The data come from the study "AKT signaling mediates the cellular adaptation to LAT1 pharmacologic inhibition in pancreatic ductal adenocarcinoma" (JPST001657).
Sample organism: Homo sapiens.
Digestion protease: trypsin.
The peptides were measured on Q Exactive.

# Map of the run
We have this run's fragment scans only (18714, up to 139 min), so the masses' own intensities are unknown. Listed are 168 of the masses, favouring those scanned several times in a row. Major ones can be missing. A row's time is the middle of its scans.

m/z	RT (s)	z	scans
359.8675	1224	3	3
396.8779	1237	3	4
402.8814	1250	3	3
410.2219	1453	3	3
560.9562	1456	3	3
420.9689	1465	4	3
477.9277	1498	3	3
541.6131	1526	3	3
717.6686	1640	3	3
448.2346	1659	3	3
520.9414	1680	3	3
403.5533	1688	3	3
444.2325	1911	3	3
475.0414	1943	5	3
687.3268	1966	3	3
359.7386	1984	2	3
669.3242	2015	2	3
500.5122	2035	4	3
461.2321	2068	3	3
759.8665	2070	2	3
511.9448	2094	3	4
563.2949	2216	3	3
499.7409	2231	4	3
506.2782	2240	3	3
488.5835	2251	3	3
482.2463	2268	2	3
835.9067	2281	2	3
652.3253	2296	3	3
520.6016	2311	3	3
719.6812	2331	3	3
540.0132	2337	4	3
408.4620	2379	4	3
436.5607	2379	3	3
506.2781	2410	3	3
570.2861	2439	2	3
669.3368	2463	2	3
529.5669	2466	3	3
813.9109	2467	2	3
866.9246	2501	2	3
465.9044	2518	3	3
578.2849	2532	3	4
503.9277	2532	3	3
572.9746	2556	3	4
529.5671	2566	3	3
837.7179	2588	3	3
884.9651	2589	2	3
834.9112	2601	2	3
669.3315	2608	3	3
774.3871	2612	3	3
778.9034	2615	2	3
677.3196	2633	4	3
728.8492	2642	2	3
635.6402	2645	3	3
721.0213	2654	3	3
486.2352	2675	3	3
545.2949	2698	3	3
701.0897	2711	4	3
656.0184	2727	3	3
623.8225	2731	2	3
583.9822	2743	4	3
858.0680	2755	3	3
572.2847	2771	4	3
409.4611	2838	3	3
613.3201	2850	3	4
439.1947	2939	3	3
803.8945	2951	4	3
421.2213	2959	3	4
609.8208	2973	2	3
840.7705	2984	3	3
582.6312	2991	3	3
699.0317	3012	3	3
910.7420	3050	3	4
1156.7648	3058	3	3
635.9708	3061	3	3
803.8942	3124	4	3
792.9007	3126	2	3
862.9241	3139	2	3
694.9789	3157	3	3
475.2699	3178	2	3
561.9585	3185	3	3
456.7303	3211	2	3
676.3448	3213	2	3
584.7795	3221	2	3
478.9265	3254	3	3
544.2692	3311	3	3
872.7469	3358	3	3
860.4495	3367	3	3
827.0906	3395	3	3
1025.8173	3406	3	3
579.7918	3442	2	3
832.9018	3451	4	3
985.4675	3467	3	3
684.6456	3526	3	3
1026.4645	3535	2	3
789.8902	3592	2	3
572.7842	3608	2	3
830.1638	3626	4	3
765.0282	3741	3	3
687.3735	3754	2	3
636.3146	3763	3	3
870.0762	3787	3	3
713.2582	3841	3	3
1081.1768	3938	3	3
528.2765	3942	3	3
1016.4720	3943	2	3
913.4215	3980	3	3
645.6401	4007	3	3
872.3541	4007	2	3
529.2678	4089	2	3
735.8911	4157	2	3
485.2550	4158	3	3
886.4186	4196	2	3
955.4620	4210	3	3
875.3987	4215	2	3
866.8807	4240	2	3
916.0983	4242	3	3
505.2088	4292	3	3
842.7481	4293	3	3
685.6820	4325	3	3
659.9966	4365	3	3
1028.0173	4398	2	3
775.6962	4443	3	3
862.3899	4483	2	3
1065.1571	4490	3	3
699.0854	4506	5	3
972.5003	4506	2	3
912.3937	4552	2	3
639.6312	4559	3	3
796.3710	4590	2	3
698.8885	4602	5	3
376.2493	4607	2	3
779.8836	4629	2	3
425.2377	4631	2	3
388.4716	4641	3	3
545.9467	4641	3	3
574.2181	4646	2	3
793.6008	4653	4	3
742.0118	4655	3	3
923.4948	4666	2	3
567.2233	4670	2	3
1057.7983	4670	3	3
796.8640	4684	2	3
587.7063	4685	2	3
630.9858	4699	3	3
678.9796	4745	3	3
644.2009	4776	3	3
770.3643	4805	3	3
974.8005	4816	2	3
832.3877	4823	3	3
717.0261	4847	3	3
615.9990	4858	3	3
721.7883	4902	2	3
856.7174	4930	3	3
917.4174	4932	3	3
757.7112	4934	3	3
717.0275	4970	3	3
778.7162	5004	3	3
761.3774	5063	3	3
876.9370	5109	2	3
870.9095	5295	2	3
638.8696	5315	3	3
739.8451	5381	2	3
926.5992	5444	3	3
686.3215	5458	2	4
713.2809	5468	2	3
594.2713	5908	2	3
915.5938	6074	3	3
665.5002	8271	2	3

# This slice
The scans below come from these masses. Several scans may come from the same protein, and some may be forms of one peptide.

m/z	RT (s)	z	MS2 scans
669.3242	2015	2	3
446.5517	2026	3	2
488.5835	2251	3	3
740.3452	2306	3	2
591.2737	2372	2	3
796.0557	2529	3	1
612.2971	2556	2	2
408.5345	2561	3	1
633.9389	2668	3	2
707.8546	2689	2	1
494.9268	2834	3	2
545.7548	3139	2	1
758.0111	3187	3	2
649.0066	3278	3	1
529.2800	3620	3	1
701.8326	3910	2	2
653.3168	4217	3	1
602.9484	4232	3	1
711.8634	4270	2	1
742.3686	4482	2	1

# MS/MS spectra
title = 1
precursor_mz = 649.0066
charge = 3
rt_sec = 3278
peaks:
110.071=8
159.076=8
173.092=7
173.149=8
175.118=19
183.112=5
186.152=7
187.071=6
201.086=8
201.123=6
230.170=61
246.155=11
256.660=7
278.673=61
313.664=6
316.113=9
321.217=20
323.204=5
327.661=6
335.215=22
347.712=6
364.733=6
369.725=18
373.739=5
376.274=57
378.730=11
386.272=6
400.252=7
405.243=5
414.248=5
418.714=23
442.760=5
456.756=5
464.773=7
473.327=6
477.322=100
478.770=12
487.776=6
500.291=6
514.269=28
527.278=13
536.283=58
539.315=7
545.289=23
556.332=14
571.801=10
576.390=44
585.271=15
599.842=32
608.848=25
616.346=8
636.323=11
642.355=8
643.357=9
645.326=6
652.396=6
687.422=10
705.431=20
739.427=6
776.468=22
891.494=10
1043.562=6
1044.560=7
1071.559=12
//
Best candidate: [TMT6plex]-RTS[Phospho]LSAEDAEVTK[TMT6plex]
Probability: 85%
Alternative assignments: [TMT6plex]-RT[Phospho]SLSAEDAEVTK[TMT6plex] (15%)
The site of the modification is ambiguous.
From: Chromodomain-helicase-DNA-binding protein 7 (CHD7, Q9P2D1)
Interpreted peaks under the best match: y1 = 376.274; y2 = 477.322; y3 = 576.390; y4 = 705.431; y5 = 776.468; y6 = 891.494; b1 = 386.272; b3²⁺ = 327.661; b8²⁺ = 585.271; y4-H2O = 687.422; b3-H3PO4²⁺ = 278.673; b4-H3PO4²⁺ = 335.215; b5-H3PO4²⁺ = 378.730; b5-H2O²⁺ = 418.714; b6-H3PO4²⁺ = 414.248; b7-H3PO4²⁺ = 478.770; b8-H3PO4 = 1071.559; b8-H3PO4²⁺ = 536.283; b9-H3PO4²⁺ = 571.801; b10-H3PO4²⁺ = 636.323; precursor-H3PO4³⁺ = 616.346; internal-SA = 159.076; internal-AE-CO = 173.092; internal-LS-H2O = 183.112; internal-DA = 187.071; internal-AE = 201.086; internal-LS = 201.123; internal-AED = 316.113; tag ion = 230.170

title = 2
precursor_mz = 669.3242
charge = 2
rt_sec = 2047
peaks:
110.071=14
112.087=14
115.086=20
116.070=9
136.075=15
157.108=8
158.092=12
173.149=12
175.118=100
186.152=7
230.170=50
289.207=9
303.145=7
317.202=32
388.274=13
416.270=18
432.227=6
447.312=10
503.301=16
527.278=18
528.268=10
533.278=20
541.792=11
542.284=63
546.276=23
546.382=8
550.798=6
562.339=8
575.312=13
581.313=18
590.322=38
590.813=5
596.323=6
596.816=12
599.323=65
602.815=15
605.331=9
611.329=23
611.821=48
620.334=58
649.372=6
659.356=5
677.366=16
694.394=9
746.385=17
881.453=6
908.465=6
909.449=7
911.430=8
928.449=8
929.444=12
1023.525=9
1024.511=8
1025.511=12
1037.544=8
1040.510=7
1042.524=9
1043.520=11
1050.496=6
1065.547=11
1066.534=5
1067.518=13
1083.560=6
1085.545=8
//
Best candidate: [TMT6plex]-SVSSSS[Phospho]YRR
Probability: 80%
Alternative assignments: [TMT6plex]-SVSSS[Phospho]SYRR (15%); [TMT6plex]-SVSS[Phospho]SSYRR (5%)
The site of the modification is ambiguous.
From: Vimentin (VIM, P08670)
Interpreted peaks under the best match: y1 = 175.118; b1 = 317.202; b2 = 416.270; b3 = 503.301; b5 = 677.366; y1-H2O = 157.108; y1-NH3 = 158.092; b5-H2O = 659.356; b6-H3PO4 = 746.385; b7-H3PO4 = 909.449; b8-H3PO4 = 1065.547; b8-H3PO4²⁺ = 533.278; a1 = 289.207; a2 = 388.274; a5 = 649.372; precursor-H3PO4²⁺ = 620.334; imm(R-NH3) = 112.087; imm(Y) = 136.075; tag ion = 230.170

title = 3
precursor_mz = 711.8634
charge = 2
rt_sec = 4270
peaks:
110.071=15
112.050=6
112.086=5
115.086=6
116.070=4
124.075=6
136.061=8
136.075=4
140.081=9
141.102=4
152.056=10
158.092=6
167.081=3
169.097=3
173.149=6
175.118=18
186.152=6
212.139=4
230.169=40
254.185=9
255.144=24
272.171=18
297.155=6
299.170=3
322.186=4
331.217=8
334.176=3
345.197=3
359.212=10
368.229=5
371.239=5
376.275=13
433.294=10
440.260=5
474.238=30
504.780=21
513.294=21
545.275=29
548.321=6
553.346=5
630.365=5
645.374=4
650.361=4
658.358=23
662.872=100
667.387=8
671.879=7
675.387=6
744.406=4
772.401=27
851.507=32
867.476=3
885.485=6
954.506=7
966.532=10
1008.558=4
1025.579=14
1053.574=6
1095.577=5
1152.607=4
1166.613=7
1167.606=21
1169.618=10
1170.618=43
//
Best candidate: [TMT6plex]-EDALNLS[Phospho]VPR
Probability: 99%
From: Chromodomain-helicase-DNA-binding protein 7 (CHD7, Q9P2D1)
Interpreted peaks: y1 = 175.118; y2 = 272.171; y3 = 371.239; b1 = 359.212; b2 = 474.238; b3 = 545.275; b4 = 658.358; b5 = 772.401; b6 = 885.485; y1-NH3 = 158.092; y2-NH3 = 255.144; y4-H3PO4 = 440.260; y5-H3PO4 = 553.346; y6-H3PO4 = 667.387; y8-H3PO4 = 851.507; y9-H3PO4 = 966.532; b6-H2O = 867.476; b7-H3PO4 = 954.506; b8-H3PO4 = 1053.574; a1 = 331.217; a4 = 630.365; a5 = 744.406; precursor-H3PO4²⁺ = 662.872; internal-ALN = 299.170; imm(R-NH3) = 112.086; tag ion = 230.169

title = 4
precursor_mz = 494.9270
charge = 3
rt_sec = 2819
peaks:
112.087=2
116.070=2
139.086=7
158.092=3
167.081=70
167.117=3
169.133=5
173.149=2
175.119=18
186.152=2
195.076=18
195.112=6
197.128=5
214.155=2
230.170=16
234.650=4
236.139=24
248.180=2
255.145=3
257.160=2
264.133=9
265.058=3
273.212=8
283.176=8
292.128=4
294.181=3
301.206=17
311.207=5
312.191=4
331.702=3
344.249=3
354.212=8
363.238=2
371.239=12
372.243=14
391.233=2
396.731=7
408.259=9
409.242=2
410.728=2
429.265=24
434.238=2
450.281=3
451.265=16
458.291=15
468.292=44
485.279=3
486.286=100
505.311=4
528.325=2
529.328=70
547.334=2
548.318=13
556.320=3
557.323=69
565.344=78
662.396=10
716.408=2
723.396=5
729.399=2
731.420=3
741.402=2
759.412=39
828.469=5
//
Best candidate: [TMT6plex]-AAGGAPS[Phospho]PPPPVR
Probability: 99%
From: TBC1 domain family member 10B (TBC1D10B, Q4KMP7)
Interpreted peaks: y1 = 175.119; y3 = 371.239; y4 = 468.292; y4²⁺ = 234.650; y5 = 565.344; y5²⁺ = 283.176; y6 = 662.396; y6²⁺ = 331.702; b1 = 301.206; b2 = 372.243; b3 = 429.265; b4 = 486.286; b5 = 557.323; y1-NH3 = 158.092; y2-NH3 = 257.160; y3-NH3 = 354.212; y4-H2O = 450.281; y4-NH3 = 451.265; y5-NH3 = 548.318; y7-H3PO4 = 731.420; y8-H3PO4 = 828.469; b7-H3PO4 = 723.396; a1 = 273.212; a2 = 344.249; a4 = 458.291; a5 = 529.328; internal-PP-CO = 167.117; internal-PV-CO = 169.133; internal-PP = 195.112; internal-PV = 197.128; internal-PS[Phospho] = 265.058; internal-PPV = 294.181; internal-PPPV = 391.233; imm(R-NH3) = 112.087; tag ion = 230.170

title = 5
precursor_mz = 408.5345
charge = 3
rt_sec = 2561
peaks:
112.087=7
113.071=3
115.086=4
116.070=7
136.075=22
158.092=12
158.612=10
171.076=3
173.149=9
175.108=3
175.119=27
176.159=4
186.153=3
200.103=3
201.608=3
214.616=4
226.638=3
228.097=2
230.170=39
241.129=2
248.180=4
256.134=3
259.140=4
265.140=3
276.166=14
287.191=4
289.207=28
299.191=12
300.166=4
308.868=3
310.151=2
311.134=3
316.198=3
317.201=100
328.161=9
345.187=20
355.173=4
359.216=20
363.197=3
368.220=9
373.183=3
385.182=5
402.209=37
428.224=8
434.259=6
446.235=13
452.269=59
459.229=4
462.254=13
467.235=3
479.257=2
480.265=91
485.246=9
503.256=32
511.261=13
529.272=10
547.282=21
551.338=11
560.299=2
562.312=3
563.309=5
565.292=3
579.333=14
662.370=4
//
Best candidate: [TMT6plex]-SYVTT[Phospho]STR
Probability: 60%
Alternative assignments: [TMT6plex]-SYVTTS[Phospho]TR (25%); [TMT6plex]-SYVT[Phospho]TSTR (10%)
The site of the modification is ambiguous.
From: Vimentin (VIM, P08670)
Interpreted peaks under the best match: y1 = 175.119; y2 = 276.166; y3 = 363.197; b1 = 317.201; b2 = 480.265; b3 = 579.333; y1-NH3 = 158.092; y2-NH3 = 259.140; y3-H2O = 345.187; y4-H3PO4 = 446.235; y5-H3PO4 = 547.282; b2-H2O = 462.254; b4-H2O = 662.370; a1 = 289.207; a2 = 452.269; a3 = 551.338; imm(R-NH3) = 112.087; imm(Y) = 136.075; tag ion = 230.170

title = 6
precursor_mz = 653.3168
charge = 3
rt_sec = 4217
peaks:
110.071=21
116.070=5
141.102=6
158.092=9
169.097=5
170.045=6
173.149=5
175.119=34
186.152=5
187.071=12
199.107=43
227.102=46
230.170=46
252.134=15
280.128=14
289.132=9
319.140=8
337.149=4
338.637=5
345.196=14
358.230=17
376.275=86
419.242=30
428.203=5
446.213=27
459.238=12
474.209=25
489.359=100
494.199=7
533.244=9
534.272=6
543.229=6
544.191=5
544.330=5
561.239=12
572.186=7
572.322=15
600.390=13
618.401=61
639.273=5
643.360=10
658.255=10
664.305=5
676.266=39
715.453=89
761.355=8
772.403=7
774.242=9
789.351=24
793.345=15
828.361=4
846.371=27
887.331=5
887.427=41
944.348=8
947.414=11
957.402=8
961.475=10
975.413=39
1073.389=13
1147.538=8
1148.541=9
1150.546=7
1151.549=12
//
Best candidate: [Acetyl]-AS[Phospho]PGHSDLGEVAPEIK[TMT6plex]
Probability: 90%
From: Isoform 2 of Up-regulator of cell proliferation (URGCP, Q8TCY9-2)
Interpreted peaks: y1 = 376.275; y2 = 489.359; y3 = 618.401; y4 = 715.453; y4²⁺ = 358.230; b5 = 572.186; b7 = 774.242; b8 = 887.331; b9 = 944.348; b10 = 1073.389; y3-H2O = 600.390; b3-H3PO4 = 280.128; b4-H3PO4 = 337.149; b5-H3PO4 = 474.209; b6-H3PO4 = 561.239; b7-H3PO4 = 676.266; b7-H3PO4²⁺ = 338.637; b8-H3PO4 = 789.351; b9-H3PO4 = 846.371; b10-H3PO4 = 975.413; a5 = 544.191; internal-AP-CO = 141.102; internal-AP = 169.097; internal-GE = 187.071; internal-PE-CO = 199.107; internal-PE = 227.102; internal-PGHSD = 494.199; imm(H) = 110.071; tag ion = 230.170
Probable co-eluting peptide: [TMT6plex]-DNLAEDIMR (2+), giving y1 = 175.119; y3 = 419.242; b2 = 459.238; y4 = 534.272; b3 = 572.322; b4 = 643.360; b5 = 772.403; b6 = 887.427; y8 = 961.475

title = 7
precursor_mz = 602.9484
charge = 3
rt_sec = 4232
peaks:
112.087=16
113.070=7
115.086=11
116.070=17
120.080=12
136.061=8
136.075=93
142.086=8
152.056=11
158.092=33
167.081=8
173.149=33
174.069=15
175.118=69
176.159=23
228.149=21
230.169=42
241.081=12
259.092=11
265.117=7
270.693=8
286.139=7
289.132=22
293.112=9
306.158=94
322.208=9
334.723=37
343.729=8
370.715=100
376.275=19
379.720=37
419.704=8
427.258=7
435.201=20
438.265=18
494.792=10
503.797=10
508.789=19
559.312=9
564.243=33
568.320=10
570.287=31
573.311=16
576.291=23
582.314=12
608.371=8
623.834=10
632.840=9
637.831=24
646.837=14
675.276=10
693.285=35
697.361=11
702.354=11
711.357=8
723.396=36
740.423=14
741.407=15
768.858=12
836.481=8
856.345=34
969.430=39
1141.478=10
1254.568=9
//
Best candidate: [TMT6plex]-S[Phospho]RLGDLYEEEMR
Probability: 99%
From: Vimentin (VIM, P08670)
Interpreted peaks: y1 = 175.118; y2 = 306.158; y3 = 435.201; y4 = 564.243; y5 = 693.285; y6 = 856.345; y7 = 969.430; y9 = 1141.478; y10 = 1254.568; b5²⁺ = 419.704; y1-NH3 = 158.092; y2-NH3 = 289.132; y5-H2O = 675.276; b2-H3PO4²⁺ = 228.149; b5-H3PO4 = 740.423; b5-H3PO4²⁺ = 370.715; b6-H3PO4²⁺ = 427.258; b7-H3PO4²⁺ = 508.789; b8-H3PO4²⁺ = 573.311; b9-H3PO4²⁺ = 637.831; b10-H3PO4²⁺ = 702.354; precursor-H3PO4³⁺ = 570.287; internal-EE-H2O = 241.081; internal-EE = 259.092; internal-YE-CO = 265.117; internal-LGD = 286.139; internal-YE = 293.112; imm(R-NH3) = 112.087; imm(Y) = 136.075; tag ion = 230.169

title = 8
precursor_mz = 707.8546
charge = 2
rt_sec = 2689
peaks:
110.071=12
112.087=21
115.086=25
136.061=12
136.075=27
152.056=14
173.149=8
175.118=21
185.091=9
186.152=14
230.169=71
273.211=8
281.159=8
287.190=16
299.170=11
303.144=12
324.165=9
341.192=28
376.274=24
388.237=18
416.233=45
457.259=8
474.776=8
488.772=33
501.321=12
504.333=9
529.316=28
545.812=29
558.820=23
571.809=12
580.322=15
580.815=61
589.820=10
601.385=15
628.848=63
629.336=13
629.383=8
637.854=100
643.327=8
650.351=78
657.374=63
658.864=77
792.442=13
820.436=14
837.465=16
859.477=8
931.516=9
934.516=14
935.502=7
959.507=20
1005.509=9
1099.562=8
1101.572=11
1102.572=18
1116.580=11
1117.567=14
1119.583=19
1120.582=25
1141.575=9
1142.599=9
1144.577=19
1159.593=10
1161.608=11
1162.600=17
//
Best candidate: [TMT6plex]-GELQYRPS[Phospho]R
Probability: 99%
From: TBC1 domain family member 10B (TBC1D10B, Q4KMP7)
Interpreted peaks: y1 = 175.118; b1 = 287.190; b2 = 416.233; b3 = 529.316; b4 = 657.374; b5 = 820.436; b6²⁺ = 488.772; y3-H3PO4 = 341.192; b6-NH3 = 959.507; b8-H3PO4²⁺ = 571.809; a2 = 388.237; a3 = 501.321; a4 = 629.383; a5 = 792.442; precursor-H3PO4²⁺ = 658.864; imm(R-NH3) = 112.087; imm(Y) = 136.075; tag ion = 230.169

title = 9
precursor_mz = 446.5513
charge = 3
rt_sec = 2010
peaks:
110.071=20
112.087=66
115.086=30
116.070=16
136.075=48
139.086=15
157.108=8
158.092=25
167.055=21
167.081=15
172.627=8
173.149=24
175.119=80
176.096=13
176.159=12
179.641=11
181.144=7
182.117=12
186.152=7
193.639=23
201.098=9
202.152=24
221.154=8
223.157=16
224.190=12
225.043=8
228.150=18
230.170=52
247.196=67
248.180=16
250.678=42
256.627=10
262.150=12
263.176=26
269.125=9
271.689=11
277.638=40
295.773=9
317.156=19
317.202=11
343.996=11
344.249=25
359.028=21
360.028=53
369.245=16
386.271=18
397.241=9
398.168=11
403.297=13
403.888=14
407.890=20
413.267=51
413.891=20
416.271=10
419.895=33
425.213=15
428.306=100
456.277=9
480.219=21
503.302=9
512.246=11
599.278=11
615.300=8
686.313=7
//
Best candidate: [TMT6plex]-RS[Phospho]VSSSSYR
Probability: 70%
Alternative assignments: [TMT6plex]-RSVS[Phospho]SSSYR (25%)
The site of the modification is ambiguous.
From: Vimentin (VIM, P08670)
Interpreted peaks under the best match: y1 = 175.119; y3 = 425.213; y4 = 512.246; y4²⁺ = 256.627; y5 = 599.278; y6 = 686.313; b1 = 386.271; b1²⁺ = 193.639; y1-H2O = 157.108; y1-NH3 = 158.092; b2-H3PO4²⁺ = 228.150; precursor-H3PO4³⁺ = 413.891; imm(R-NH3) = 112.087; imm(Y) = 136.075; tag ion = 230.170

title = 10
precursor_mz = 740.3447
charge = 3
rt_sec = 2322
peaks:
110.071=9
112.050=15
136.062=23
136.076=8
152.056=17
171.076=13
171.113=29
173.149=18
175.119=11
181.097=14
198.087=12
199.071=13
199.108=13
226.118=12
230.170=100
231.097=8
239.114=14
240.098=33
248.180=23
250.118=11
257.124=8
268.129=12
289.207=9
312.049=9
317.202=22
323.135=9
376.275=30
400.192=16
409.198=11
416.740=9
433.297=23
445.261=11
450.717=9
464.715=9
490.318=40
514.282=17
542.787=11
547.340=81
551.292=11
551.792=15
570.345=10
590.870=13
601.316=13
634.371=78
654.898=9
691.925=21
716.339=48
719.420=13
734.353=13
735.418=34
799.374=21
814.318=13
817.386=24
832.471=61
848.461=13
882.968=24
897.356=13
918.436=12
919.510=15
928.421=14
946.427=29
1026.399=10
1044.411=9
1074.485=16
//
Best candidate: [TMT6plex]-SQS[Phospho]SDTEQQSPTSGGGK[TMT6plex]
Probability: 75%
Alternative assignments: [TMT6plex]-SQSS[Phospho]DTEQQSPTSGGGK[TMT6plex] (20%)
The site of the modification is ambiguous.
From: Eukaryotic translation initiation factor 4B (EIF4B, P23588)
Interpreted peaks under the best match: y1 = 376.275; y2 = 433.297; y3 = 490.318; y4 = 547.340; y5 = 634.371; y6 = 735.418; y7 = 832.471; y7²⁺ = 416.740; y8 = 919.510; b1 = 317.202; b2 = 445.261; b5 = 814.318; b7 = 1044.411; b3-H3PO4 = 514.282; b4-H3PO4 = 601.316; b5-H3PO4 = 716.339; b6-H3PO4 = 817.386; b6-H2O = 897.356; b7-H3PO4 = 946.427; b7-H2O = 1026.399; b8-H3PO4 = 1074.485; a1 = 289.207; internal-PT-CO = 171.113; internal-PT-H2O = 181.097; internal-PT = 199.108; internal-TE = 231.097; internal-QQ = 257.124; tag ion = 230.170

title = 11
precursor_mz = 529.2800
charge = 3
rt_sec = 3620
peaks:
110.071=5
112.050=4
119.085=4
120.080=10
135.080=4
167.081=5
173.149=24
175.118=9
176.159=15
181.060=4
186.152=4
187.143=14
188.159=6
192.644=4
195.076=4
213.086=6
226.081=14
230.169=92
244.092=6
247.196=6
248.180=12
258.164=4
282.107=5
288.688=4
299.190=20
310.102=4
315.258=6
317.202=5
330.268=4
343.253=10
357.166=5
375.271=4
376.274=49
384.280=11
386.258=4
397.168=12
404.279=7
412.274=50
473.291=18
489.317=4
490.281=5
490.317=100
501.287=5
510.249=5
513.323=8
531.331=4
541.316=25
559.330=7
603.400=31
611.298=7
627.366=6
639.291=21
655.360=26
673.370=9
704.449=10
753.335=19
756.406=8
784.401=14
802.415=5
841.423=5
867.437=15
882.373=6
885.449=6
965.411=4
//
Best candidate: [TMT6plex]-S[Phospho]LENETLNK[TMT6plex]
Probability: 99%
From: Eukaryotic translation initiation factor 4B (EIF4B, P23588)
Interpreted peaks: y1 = 376.274; y2 = 490.317; y3 = 603.400; y4 = 704.449; b1 = 397.168; b2 = 510.249; b3 = 639.291; b4 = 753.335; b5 = 882.373; y2-NH3 = 473.291; b2-H3PO4 = 412.274; b3-H3PO4 = 541.316; b4-H3PO4 = 655.360; b5-H3PO4 = 784.401; b6-H3PO4 = 885.449; b6-H2O = 965.411; a3 = 611.298; internal-EN-H2O = 226.081; internal-EN = 244.092; tag ion = 230.169

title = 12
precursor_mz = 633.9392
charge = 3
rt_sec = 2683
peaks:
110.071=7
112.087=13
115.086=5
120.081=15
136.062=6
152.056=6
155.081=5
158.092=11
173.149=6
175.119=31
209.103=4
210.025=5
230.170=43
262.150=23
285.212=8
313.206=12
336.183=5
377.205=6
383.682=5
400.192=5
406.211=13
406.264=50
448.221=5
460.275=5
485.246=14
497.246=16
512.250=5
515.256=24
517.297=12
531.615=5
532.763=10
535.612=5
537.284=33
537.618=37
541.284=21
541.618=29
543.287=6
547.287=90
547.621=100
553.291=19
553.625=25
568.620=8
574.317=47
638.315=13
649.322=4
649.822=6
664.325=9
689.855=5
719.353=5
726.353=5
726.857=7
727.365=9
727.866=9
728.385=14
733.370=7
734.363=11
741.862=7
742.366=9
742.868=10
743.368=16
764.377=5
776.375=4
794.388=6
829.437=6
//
Best candidate: [TMT6plex]-M[Oxidation]FGGPGT[Phospho]ASRPSS[Phospho]SR
Probability: 30%
Alternative assignments: [TMT6plex]-M[Oxidation]FGGPGTAS[Phospho]RPSS[Phospho]SR (30%); [TMT6plex]-M[Oxidation]FGGPGT[Phospho]ASRPS[Phospho]SSR (15%); [TMT6plex]-M[Oxidation]FGGPGTAS[Phospho]RPS[Phospho]SSR (15%)
The site of the modification is ambiguous.
From: Vimentin (VIM, P08670)
Interpreted peaks under the best match: y1 = 175.119; y2 = 262.150; b1 = 377.205; b4 = 638.315; y1-NH3 = 158.092; y5-H3PO4 = 515.256; y6-H3PO4²⁺ = 336.183; y8-H3PO4 = 829.437; b2-CH4SO = 460.275; b3-CH4SO = 517.297; b4-CH4SO = 574.317; a3 = 553.291; imm(R-NH3) = 112.087; imm(F) = 120.081; tag ion = 230.170

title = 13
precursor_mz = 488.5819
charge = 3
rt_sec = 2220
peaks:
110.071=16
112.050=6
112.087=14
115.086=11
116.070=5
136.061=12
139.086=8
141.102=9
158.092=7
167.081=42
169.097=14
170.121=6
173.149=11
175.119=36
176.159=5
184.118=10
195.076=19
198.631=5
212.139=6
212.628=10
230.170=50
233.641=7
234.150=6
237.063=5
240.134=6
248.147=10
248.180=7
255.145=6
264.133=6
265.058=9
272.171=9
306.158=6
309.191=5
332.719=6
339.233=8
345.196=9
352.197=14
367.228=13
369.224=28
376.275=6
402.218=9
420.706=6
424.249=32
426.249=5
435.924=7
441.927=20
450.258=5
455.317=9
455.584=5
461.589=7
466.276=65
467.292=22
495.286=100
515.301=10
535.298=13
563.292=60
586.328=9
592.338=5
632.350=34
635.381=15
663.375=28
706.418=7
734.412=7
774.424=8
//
Best candidate: [TMT6plex]-HGAPAAPS[Phospho]PPPR
Probability: 99%
From: TBC1 domain family member 10B (TBC1D10B, Q4KMP7)
Interpreted peaks: y1 = 175.119; y2 = 272.171; y3 = 369.224; y4 = 466.276; y4²⁺ = 233.641; b1 = 367.228; b1²⁺ = 184.118; b2 = 424.249; b2²⁺ = 212.628; b3 = 495.286; b3²⁺ = 248.147; b4 = 592.338; b5 = 663.375; b6 = 734.412; y1-NH3 = 158.092; y2-NH3 = 255.145; y3-NH3 = 352.197; y5-H3PO4 = 535.298; y6-H3PO4 = 632.350; y8-H3PO4 = 774.424; a1 = 339.233; a3 = 467.292; a5 = 635.381; a6 = 706.418; internal-AP-CO = 141.102; internal-AP = 169.097; internal-PS[Phospho]-CO = 237.063; internal-APA = 240.134; internal-PS[Phospho] = 265.058; imm(H) = 110.071; imm(R-NH3) = 112.087; tag ion = 230.170

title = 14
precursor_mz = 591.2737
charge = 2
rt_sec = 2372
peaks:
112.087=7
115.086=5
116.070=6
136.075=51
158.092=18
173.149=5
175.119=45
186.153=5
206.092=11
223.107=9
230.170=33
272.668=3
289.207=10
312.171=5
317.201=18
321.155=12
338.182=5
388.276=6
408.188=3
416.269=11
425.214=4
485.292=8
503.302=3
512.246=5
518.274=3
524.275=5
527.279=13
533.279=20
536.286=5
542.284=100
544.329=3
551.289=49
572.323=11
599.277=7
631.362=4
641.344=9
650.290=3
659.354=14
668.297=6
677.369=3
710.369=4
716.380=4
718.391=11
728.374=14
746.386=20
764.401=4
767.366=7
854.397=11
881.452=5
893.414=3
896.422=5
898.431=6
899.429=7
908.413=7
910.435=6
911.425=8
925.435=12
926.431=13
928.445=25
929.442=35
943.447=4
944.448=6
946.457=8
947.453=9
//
Best candidate: [TMT6plex]-SVS[Phospho]SSSYR
Probability: 75%
Alternative assignments: [TMT6plex]-SVSS[Phospho]SSYR (20%)
The site of the modification is ambiguous.
From: Vimentin (VIM, P08670)
Interpreted peaks under the best match: y1 = 175.119; y2 = 338.182; y3 = 425.214; y4 = 512.246; y5 = 599.277; b1 = 317.201; b2 = 416.269; y1-NH3 = 158.092; y2-NH3 = 321.155; y3-NH3 = 408.188; y6-H3PO4 = 668.297; y7-H3PO4 = 767.366; b3-H3PO4 = 485.292; b4-H3PO4 = 572.323; b5-H3PO4 = 659.354; b6-H3PO4 = 746.386; a1 = 289.207; a2 = 388.276; precursor-H3PO4²⁺ = 542.284; imm(R-NH3) = 112.087; imm(Y) = 136.075; tag ion = 230.170

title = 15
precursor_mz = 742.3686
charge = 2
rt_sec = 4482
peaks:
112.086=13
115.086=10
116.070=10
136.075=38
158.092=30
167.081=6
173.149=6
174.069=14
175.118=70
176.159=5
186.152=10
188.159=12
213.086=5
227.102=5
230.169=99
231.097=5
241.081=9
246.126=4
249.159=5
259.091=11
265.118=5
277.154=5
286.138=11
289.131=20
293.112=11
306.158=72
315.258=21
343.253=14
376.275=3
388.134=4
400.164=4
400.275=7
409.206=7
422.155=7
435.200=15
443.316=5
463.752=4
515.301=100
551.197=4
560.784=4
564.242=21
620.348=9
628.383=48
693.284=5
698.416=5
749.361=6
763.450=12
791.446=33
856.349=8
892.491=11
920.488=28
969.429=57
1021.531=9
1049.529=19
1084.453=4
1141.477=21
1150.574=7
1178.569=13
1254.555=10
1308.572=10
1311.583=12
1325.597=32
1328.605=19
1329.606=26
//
Relative to scan 7, the neutral mass is about 323.10 Da lighter. The peaks in common include that scan's y1, y2, y3, y4, y5, y6, y7 and y9.
Best candidate: [TMT6plex]-LGDLYEEEMR
Probability: 99%
From: Vimentin (VIM, P08670)
Interpreted peaks: y1 = 175.118; y2 = 306.158; y3 = 435.200; y4 = 564.242; y5 = 693.284; y6 = 856.349; y7 = 969.429; y8 = 1084.453; y9 = 1141.477; b1 = 343.253; b2 = 400.275; b3 = 515.301; b4 = 628.383; b5 = 791.446; b6 = 920.488; b7 = 1049.529; b8 = 1178.569; y1-NH3 = 158.092; y2-NH3 = 289.131; a1 = 315.258; a5 = 763.450; a6 = 892.491; a7 = 1021.531; a8 = 1150.574; internal-EE-CO = 231.097; internal-EE-H2O = 241.081; internal-LY-CO = 249.159; internal-EE = 259.091; internal-YE-CO = 265.118; internal-LY = 277.154; internal-GDL = 286.138; internal-YE = 293.112; internal-EEE = 388.134; internal-YEE = 422.155; internal-YEEE = 551.197; imm(R-NH3) = 112.086; imm(Y) = 136.075; tag ion = 230.169

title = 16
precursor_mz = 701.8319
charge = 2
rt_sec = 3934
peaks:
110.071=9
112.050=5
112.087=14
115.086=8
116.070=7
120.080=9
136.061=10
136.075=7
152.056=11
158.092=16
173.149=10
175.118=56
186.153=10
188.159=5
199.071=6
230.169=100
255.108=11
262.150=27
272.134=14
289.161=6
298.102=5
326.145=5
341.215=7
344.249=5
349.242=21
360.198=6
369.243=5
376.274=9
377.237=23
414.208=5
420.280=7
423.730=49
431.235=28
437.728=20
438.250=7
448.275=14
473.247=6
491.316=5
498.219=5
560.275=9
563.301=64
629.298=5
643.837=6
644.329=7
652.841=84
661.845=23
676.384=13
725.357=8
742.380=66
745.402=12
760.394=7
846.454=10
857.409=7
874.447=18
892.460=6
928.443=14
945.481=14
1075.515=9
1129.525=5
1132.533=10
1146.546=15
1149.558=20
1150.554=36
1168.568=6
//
Best candidate: [TMT6plex]-FADLS[Phospho]EAANR
Probability: 99%
From: Vimentin (VIM, P08670)
Interpreted peaks: y1 = 175.118; y2 = 289.161; y3 = 360.198; y4 = 431.235; y5 = 560.275; b1 = 377.237; b2 = 448.275; b3 = 563.301; b4 = 676.384; y1-NH3 = 158.092; y2-NH3 = 272.134; y4-NH3 = 414.208; y6-H3PO4 = 629.298; y7-H3PO4 = 742.380; y8-H3PO4 = 857.409; y9-H3PO4 = 928.443; b5-H3PO4 = 745.402; b6-H3PO4 = 874.447; b7-H3PO4 = 945.481; a1 = 349.242; a2 = 420.280; precursor-H3PO4²⁺ = 652.841; imm(R-NH3) = 112.087; imm(F) = 120.080; tag ion = 230.169

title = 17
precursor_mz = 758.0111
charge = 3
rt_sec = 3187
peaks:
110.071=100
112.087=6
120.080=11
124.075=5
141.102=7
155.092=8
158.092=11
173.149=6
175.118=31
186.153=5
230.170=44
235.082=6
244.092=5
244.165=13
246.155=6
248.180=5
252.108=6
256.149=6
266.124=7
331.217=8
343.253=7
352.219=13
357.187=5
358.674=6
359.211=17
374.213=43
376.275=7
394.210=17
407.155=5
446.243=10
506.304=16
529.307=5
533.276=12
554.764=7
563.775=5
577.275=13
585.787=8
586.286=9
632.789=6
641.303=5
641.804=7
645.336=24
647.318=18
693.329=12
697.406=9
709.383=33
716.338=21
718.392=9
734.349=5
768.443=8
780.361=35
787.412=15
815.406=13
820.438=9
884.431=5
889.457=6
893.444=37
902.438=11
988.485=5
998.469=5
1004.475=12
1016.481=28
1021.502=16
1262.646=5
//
Best candidate: [TMT6plex]-ESSNSVS[Phospho]NHQLSGFDQAR
Probability: 60%
Alternative assignments: [TMT6plex]-ESSNS[Phospho]VSNHQLSGFDQAR (40%)
The site of the modification is ambiguous.
From: Isoform 2 of HBS1-like protein (HBS1L, Q9Y450-2) (or a close relative)
Interpreted peaks under the best match: y1 = 175.118; y2 = 246.155; y3 = 374.213; y6 = 693.329; y7 = 780.361; y8 = 893.444; y9 = 1021.502; b1 = 359.211; b2 = 446.243; b3 = 533.276; b4 = 647.318; b5 = 734.349; y1-NH3 = 158.092; y3-NH3 = 357.187; y9-NH3 = 1004.475; b5-H2O = 716.338; b6-H2O = 815.406; b7-H3PO4 = 902.438; b8-H3PO4 = 1016.481; b9-H3PO4²⁺ = 577.275; b10-H3PO4²⁺ = 641.303; a1 = 331.217; internal-DQ = 244.092; internal-NH = 252.108; internal-HQ = 266.124; internal-SGFD = 407.155; imm(H) = 110.071; imm(R-NH3) = 112.087; imm(F) = 120.080; tag ion = 230.170; b10-H3PO4²⁺ M+1 = 641.804

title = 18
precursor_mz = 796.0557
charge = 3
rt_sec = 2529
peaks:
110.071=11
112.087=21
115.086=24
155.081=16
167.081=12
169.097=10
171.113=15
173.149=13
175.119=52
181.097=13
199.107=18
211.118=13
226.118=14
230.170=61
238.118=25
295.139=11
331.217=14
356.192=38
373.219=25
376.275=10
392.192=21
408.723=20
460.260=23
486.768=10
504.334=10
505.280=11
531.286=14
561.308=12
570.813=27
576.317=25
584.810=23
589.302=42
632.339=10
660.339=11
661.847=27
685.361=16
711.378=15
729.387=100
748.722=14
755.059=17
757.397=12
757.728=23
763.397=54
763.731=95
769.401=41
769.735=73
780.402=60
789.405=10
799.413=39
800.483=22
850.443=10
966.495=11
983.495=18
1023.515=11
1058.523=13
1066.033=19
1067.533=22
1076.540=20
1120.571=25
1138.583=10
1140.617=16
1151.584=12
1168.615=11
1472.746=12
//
Best candidate: [TMT6plex]-TEEARPSPAPGPGT[Phospho]PTGTPTR
Probability: 99%
From: TBC1 domain family member 10B (TBC1D10B, Q4KMP7)
Interpreted peaks: y1 = 175.119; y3 = 373.219; y5 = 531.286; y6 = 632.339; y7 = 729.387; b1 = 331.217; b2 = 460.260; b3 = 589.302; b4 = 660.339; b5²⁺ = 408.723; b9 = 1168.615; b9²⁺ = 584.810; b11²⁺ = 661.847; y3-NH3 = 356.192; y7-H2O = 711.378; y10-H3PO4 = 966.495; y11-H3PO4 = 1023.515; y12-H3PO4 = 1120.571; y16-H3PO4 = 1472.746; y18-H3PO4²⁺ = 850.443; b5-NH3 = 799.413; b7-NH3 = 983.495; b9-NH3 = 1151.584; b14-H3PO4²⁺ = 780.402; a3 = 561.308; a9 = 1140.617; precursor-H3PO4³⁺ = 763.397; internal-PG = 155.081; internal-PA = 169.097; internal-PT-CO = 171.113; internal-PT-H2O = 181.097; internal-PT = 199.107; internal-APG = 226.118; imm(R-NH3) = 112.087; tag ion = 230.170; precursor-H3PO4³⁺ M+1 = 763.731

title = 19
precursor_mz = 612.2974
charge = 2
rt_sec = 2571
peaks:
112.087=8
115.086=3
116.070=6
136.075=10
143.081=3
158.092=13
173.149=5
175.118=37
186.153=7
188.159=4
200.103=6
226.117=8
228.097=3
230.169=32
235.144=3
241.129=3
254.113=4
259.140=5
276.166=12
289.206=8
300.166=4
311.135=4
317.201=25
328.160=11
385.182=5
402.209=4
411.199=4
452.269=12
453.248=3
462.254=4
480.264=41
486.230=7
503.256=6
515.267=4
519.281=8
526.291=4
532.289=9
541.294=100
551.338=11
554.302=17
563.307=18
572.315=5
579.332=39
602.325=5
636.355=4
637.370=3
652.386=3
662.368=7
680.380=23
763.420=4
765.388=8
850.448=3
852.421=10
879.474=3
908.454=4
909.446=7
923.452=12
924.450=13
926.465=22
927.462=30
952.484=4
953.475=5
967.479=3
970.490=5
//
Best candidate: [TMT6plex]-SYVTTS[Phospho]TR
Probability: 70%
Alternative assignments: [TMT6plex]-SYVTT[Phospho]STR (25%)
The site of the modification is ambiguous.
From: Vimentin (VIM, P08670)
Interpreted peaks under the best match: y1 = 175.118; y2 = 276.166; b1 = 317.201; b2 = 480.264; b3 = 579.332; b4 = 680.380; y1-NH3 = 158.092; y2-NH3 = 259.140; b2-H2O = 462.254; b4-H2O = 662.368; b5-H2O = 763.420; b6-H3PO4 = 850.448; a1 = 289.206; a2 = 452.269; a3 = 551.338; a4 = 652.386; precursor-H3PO4²⁺ = 563.307; imm(R-NH3) = 112.087; imm(Y) = 136.075; tag ion = 230.169

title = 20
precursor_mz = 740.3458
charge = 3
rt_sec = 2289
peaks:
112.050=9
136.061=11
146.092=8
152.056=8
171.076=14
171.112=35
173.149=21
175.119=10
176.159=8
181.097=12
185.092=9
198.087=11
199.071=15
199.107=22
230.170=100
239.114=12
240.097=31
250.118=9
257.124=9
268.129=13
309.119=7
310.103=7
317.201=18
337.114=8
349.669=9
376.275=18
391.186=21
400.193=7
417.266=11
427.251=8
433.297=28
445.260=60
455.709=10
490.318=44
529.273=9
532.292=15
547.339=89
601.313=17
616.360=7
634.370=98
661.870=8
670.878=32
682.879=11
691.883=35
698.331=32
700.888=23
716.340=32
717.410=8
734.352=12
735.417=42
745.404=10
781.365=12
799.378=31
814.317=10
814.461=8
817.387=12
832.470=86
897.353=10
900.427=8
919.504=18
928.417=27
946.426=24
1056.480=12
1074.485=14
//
Best candidate: [TMT6plex]-SQSS[Phospho]DTEQQSPTSGGGK[TMT6plex]
Probability: 70%
Alternative assignments: [TMT6plex]-SQSSDT[Phospho]EQQSPTSGGGK[TMT6plex] (25%)
The site of the modification is ambiguous.
From: Eukaryotic translation initiation factor 4B (EIF4B, P23588)
Interpreted peaks under the best match: y1 = 376.275; y2 = 433.297; y3 = 490.318; y4 = 547.339; y5 = 634.370; y6 = 735.417; y7 = 832.470; y8 = 919.504; b1 = 317.201; b2 = 445.260; b3 = 532.292; b5 = 814.317; y5-H2O = 616.360; y6-H2O = 717.410; y7-H2O = 814.461; b2-H2O = 427.251; b4-H3PO4 = 601.313; b5-H3PO4 = 716.340; b6-H3PO4 = 817.387; b6-H2O = 897.353; b7-H3PO4 = 946.426; b8-H3PO4 = 1074.485; a2 = 417.266; internal-PT-CO = 171.112; internal-PT-H2O = 181.097; internal-SP = 185.092; internal-PT = 199.107; internal-QQ = 257.124; tag ion = 230.170

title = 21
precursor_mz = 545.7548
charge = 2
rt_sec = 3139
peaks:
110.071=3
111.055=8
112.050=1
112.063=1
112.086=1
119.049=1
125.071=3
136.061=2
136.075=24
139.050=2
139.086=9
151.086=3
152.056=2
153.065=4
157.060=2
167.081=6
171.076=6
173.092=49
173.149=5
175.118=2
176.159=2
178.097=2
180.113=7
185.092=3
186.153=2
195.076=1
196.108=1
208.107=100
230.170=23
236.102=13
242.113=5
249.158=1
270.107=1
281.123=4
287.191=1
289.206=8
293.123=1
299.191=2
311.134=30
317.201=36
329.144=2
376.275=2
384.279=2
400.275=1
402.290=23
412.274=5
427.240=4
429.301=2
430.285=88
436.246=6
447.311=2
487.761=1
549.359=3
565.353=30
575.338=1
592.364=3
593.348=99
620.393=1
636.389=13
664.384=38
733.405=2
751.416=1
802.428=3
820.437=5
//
Best candidate: [TMT6plex]-SLYASS[Phospho]PG
Probability: 99%
From: Vimentin (VIM, P08670)
Interpreted peaks: y2 = 173.092; b1 = 317.201; b2 = 430.285; b3 = 593.348; b4 = 664.384; b5 = 751.416; y3-H3PO4 = 242.113; y4-H3PO4 = 329.144; b2-H2O = 412.274; b3-H2O = 575.338; b5-H2O = 733.405; b6-H3PO4 = 820.437; a1 = 289.206; a2 = 402.290; a3 = 565.353; a4 = 636.389; imm(Y) = 136.075; tag ion = 230.170

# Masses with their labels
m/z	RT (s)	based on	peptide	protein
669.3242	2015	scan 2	[TMT6plex]-SVSSSS[Phospho]YRR (site uncertain)	VIM
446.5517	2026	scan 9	[TMT6plex]-RS[Phospho]VSSSSYR (site uncertain)	VIM
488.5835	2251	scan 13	[TMT6plex]-HGAPAAPS[Phospho]PPPR	TBC1D10B
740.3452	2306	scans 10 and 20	[TMT6plex]-SQS[Phospho]SDTEQQSPTSGGGK[TMT6plex] (site uncertain)	EIF4B
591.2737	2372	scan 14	[TMT6plex]-SVS[Phospho]SSSYR (site uncertain)	VIM
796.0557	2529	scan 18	[TMT6plex]-TEEARPSPAPGPGT[Phospho]PTGTPTR	TBC1D10B
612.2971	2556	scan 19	[TMT6plex]-SYVTTS[Phospho]TR (site uncertain)	VIM
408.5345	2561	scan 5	[TMT6plex]-SYVTT[Phospho]STR (site uncertain)	VIM
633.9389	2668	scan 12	[TMT6plex]-M[Oxidation]FGGPGT[Phospho]ASRPSS[Phospho]SR (site uncertain)	VIM
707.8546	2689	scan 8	[TMT6plex]-GELQYRPS[Phospho]R	TBC1D10B
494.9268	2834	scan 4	[TMT6plex]-AAGGAPS[Phospho]PPPPVR	TBC1D10B
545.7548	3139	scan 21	[TMT6plex]-SLYASS[Phospho]PG	VIM
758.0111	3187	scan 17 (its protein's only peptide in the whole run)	[TMT6plex]-ESSNSVS[Phospho]NHQLSGFDQAR (site uncertain)	HBS1L (or a close relative) (rests on one peptide)
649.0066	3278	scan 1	[TMT6plex]-RTS[Phospho]LSAEDAEVTK[TMT6plex] (site uncertain)	CHD7
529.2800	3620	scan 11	[TMT6plex]-S[Phospho]LENETLNK[TMT6plex]	EIF4B
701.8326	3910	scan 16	[TMT6plex]-FADLS[Phospho]EAANR	VIM
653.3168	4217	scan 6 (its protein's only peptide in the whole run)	[Acetyl]-AS[Phospho]PGHSDLGEVAPEIK[TMT6plex]	URGCP (rests on one peptide)
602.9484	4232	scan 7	[TMT6plex]-S[Phospho]RLGDLYEEEMR	VIM
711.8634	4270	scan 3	[TMT6plex]-EDALNLS[Phospho]VPR	CHD7
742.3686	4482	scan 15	[TMT6plex]-LGDLYEEEMR	VIM

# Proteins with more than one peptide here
- Scans 1 and 3: 2 peptides of Chromodomain-helicase-DNA-binding protein 7 (CHD7, Q9P2D1). These scans cover residues 2389-2398 and 2531-2543 of its 2997 residues.
- Scans 2, 5, 7, 9, 12, 14, 15, 16, 19 and 21: 9 peptides of Vimentin (VIM, P08670). These scans cover residues 4-36, 51-58, 144-155 and 295-304 of its 466 residues.
- Scans 4, 8, 13 and 18: 4 peptides of TBC1 domain family member 10B (TBC1D10B, Q4KMP7). These scans cover residues 15-26, 135-155, 626-634 and 672-684 of its 808 residues.
- Scans 10, 11 and 20: 2 peptides of Eukaryotic translation initiation factor 4B (EIF4B, P23588). These scans cover residues 445-453 and 495-511 of its 611 residues.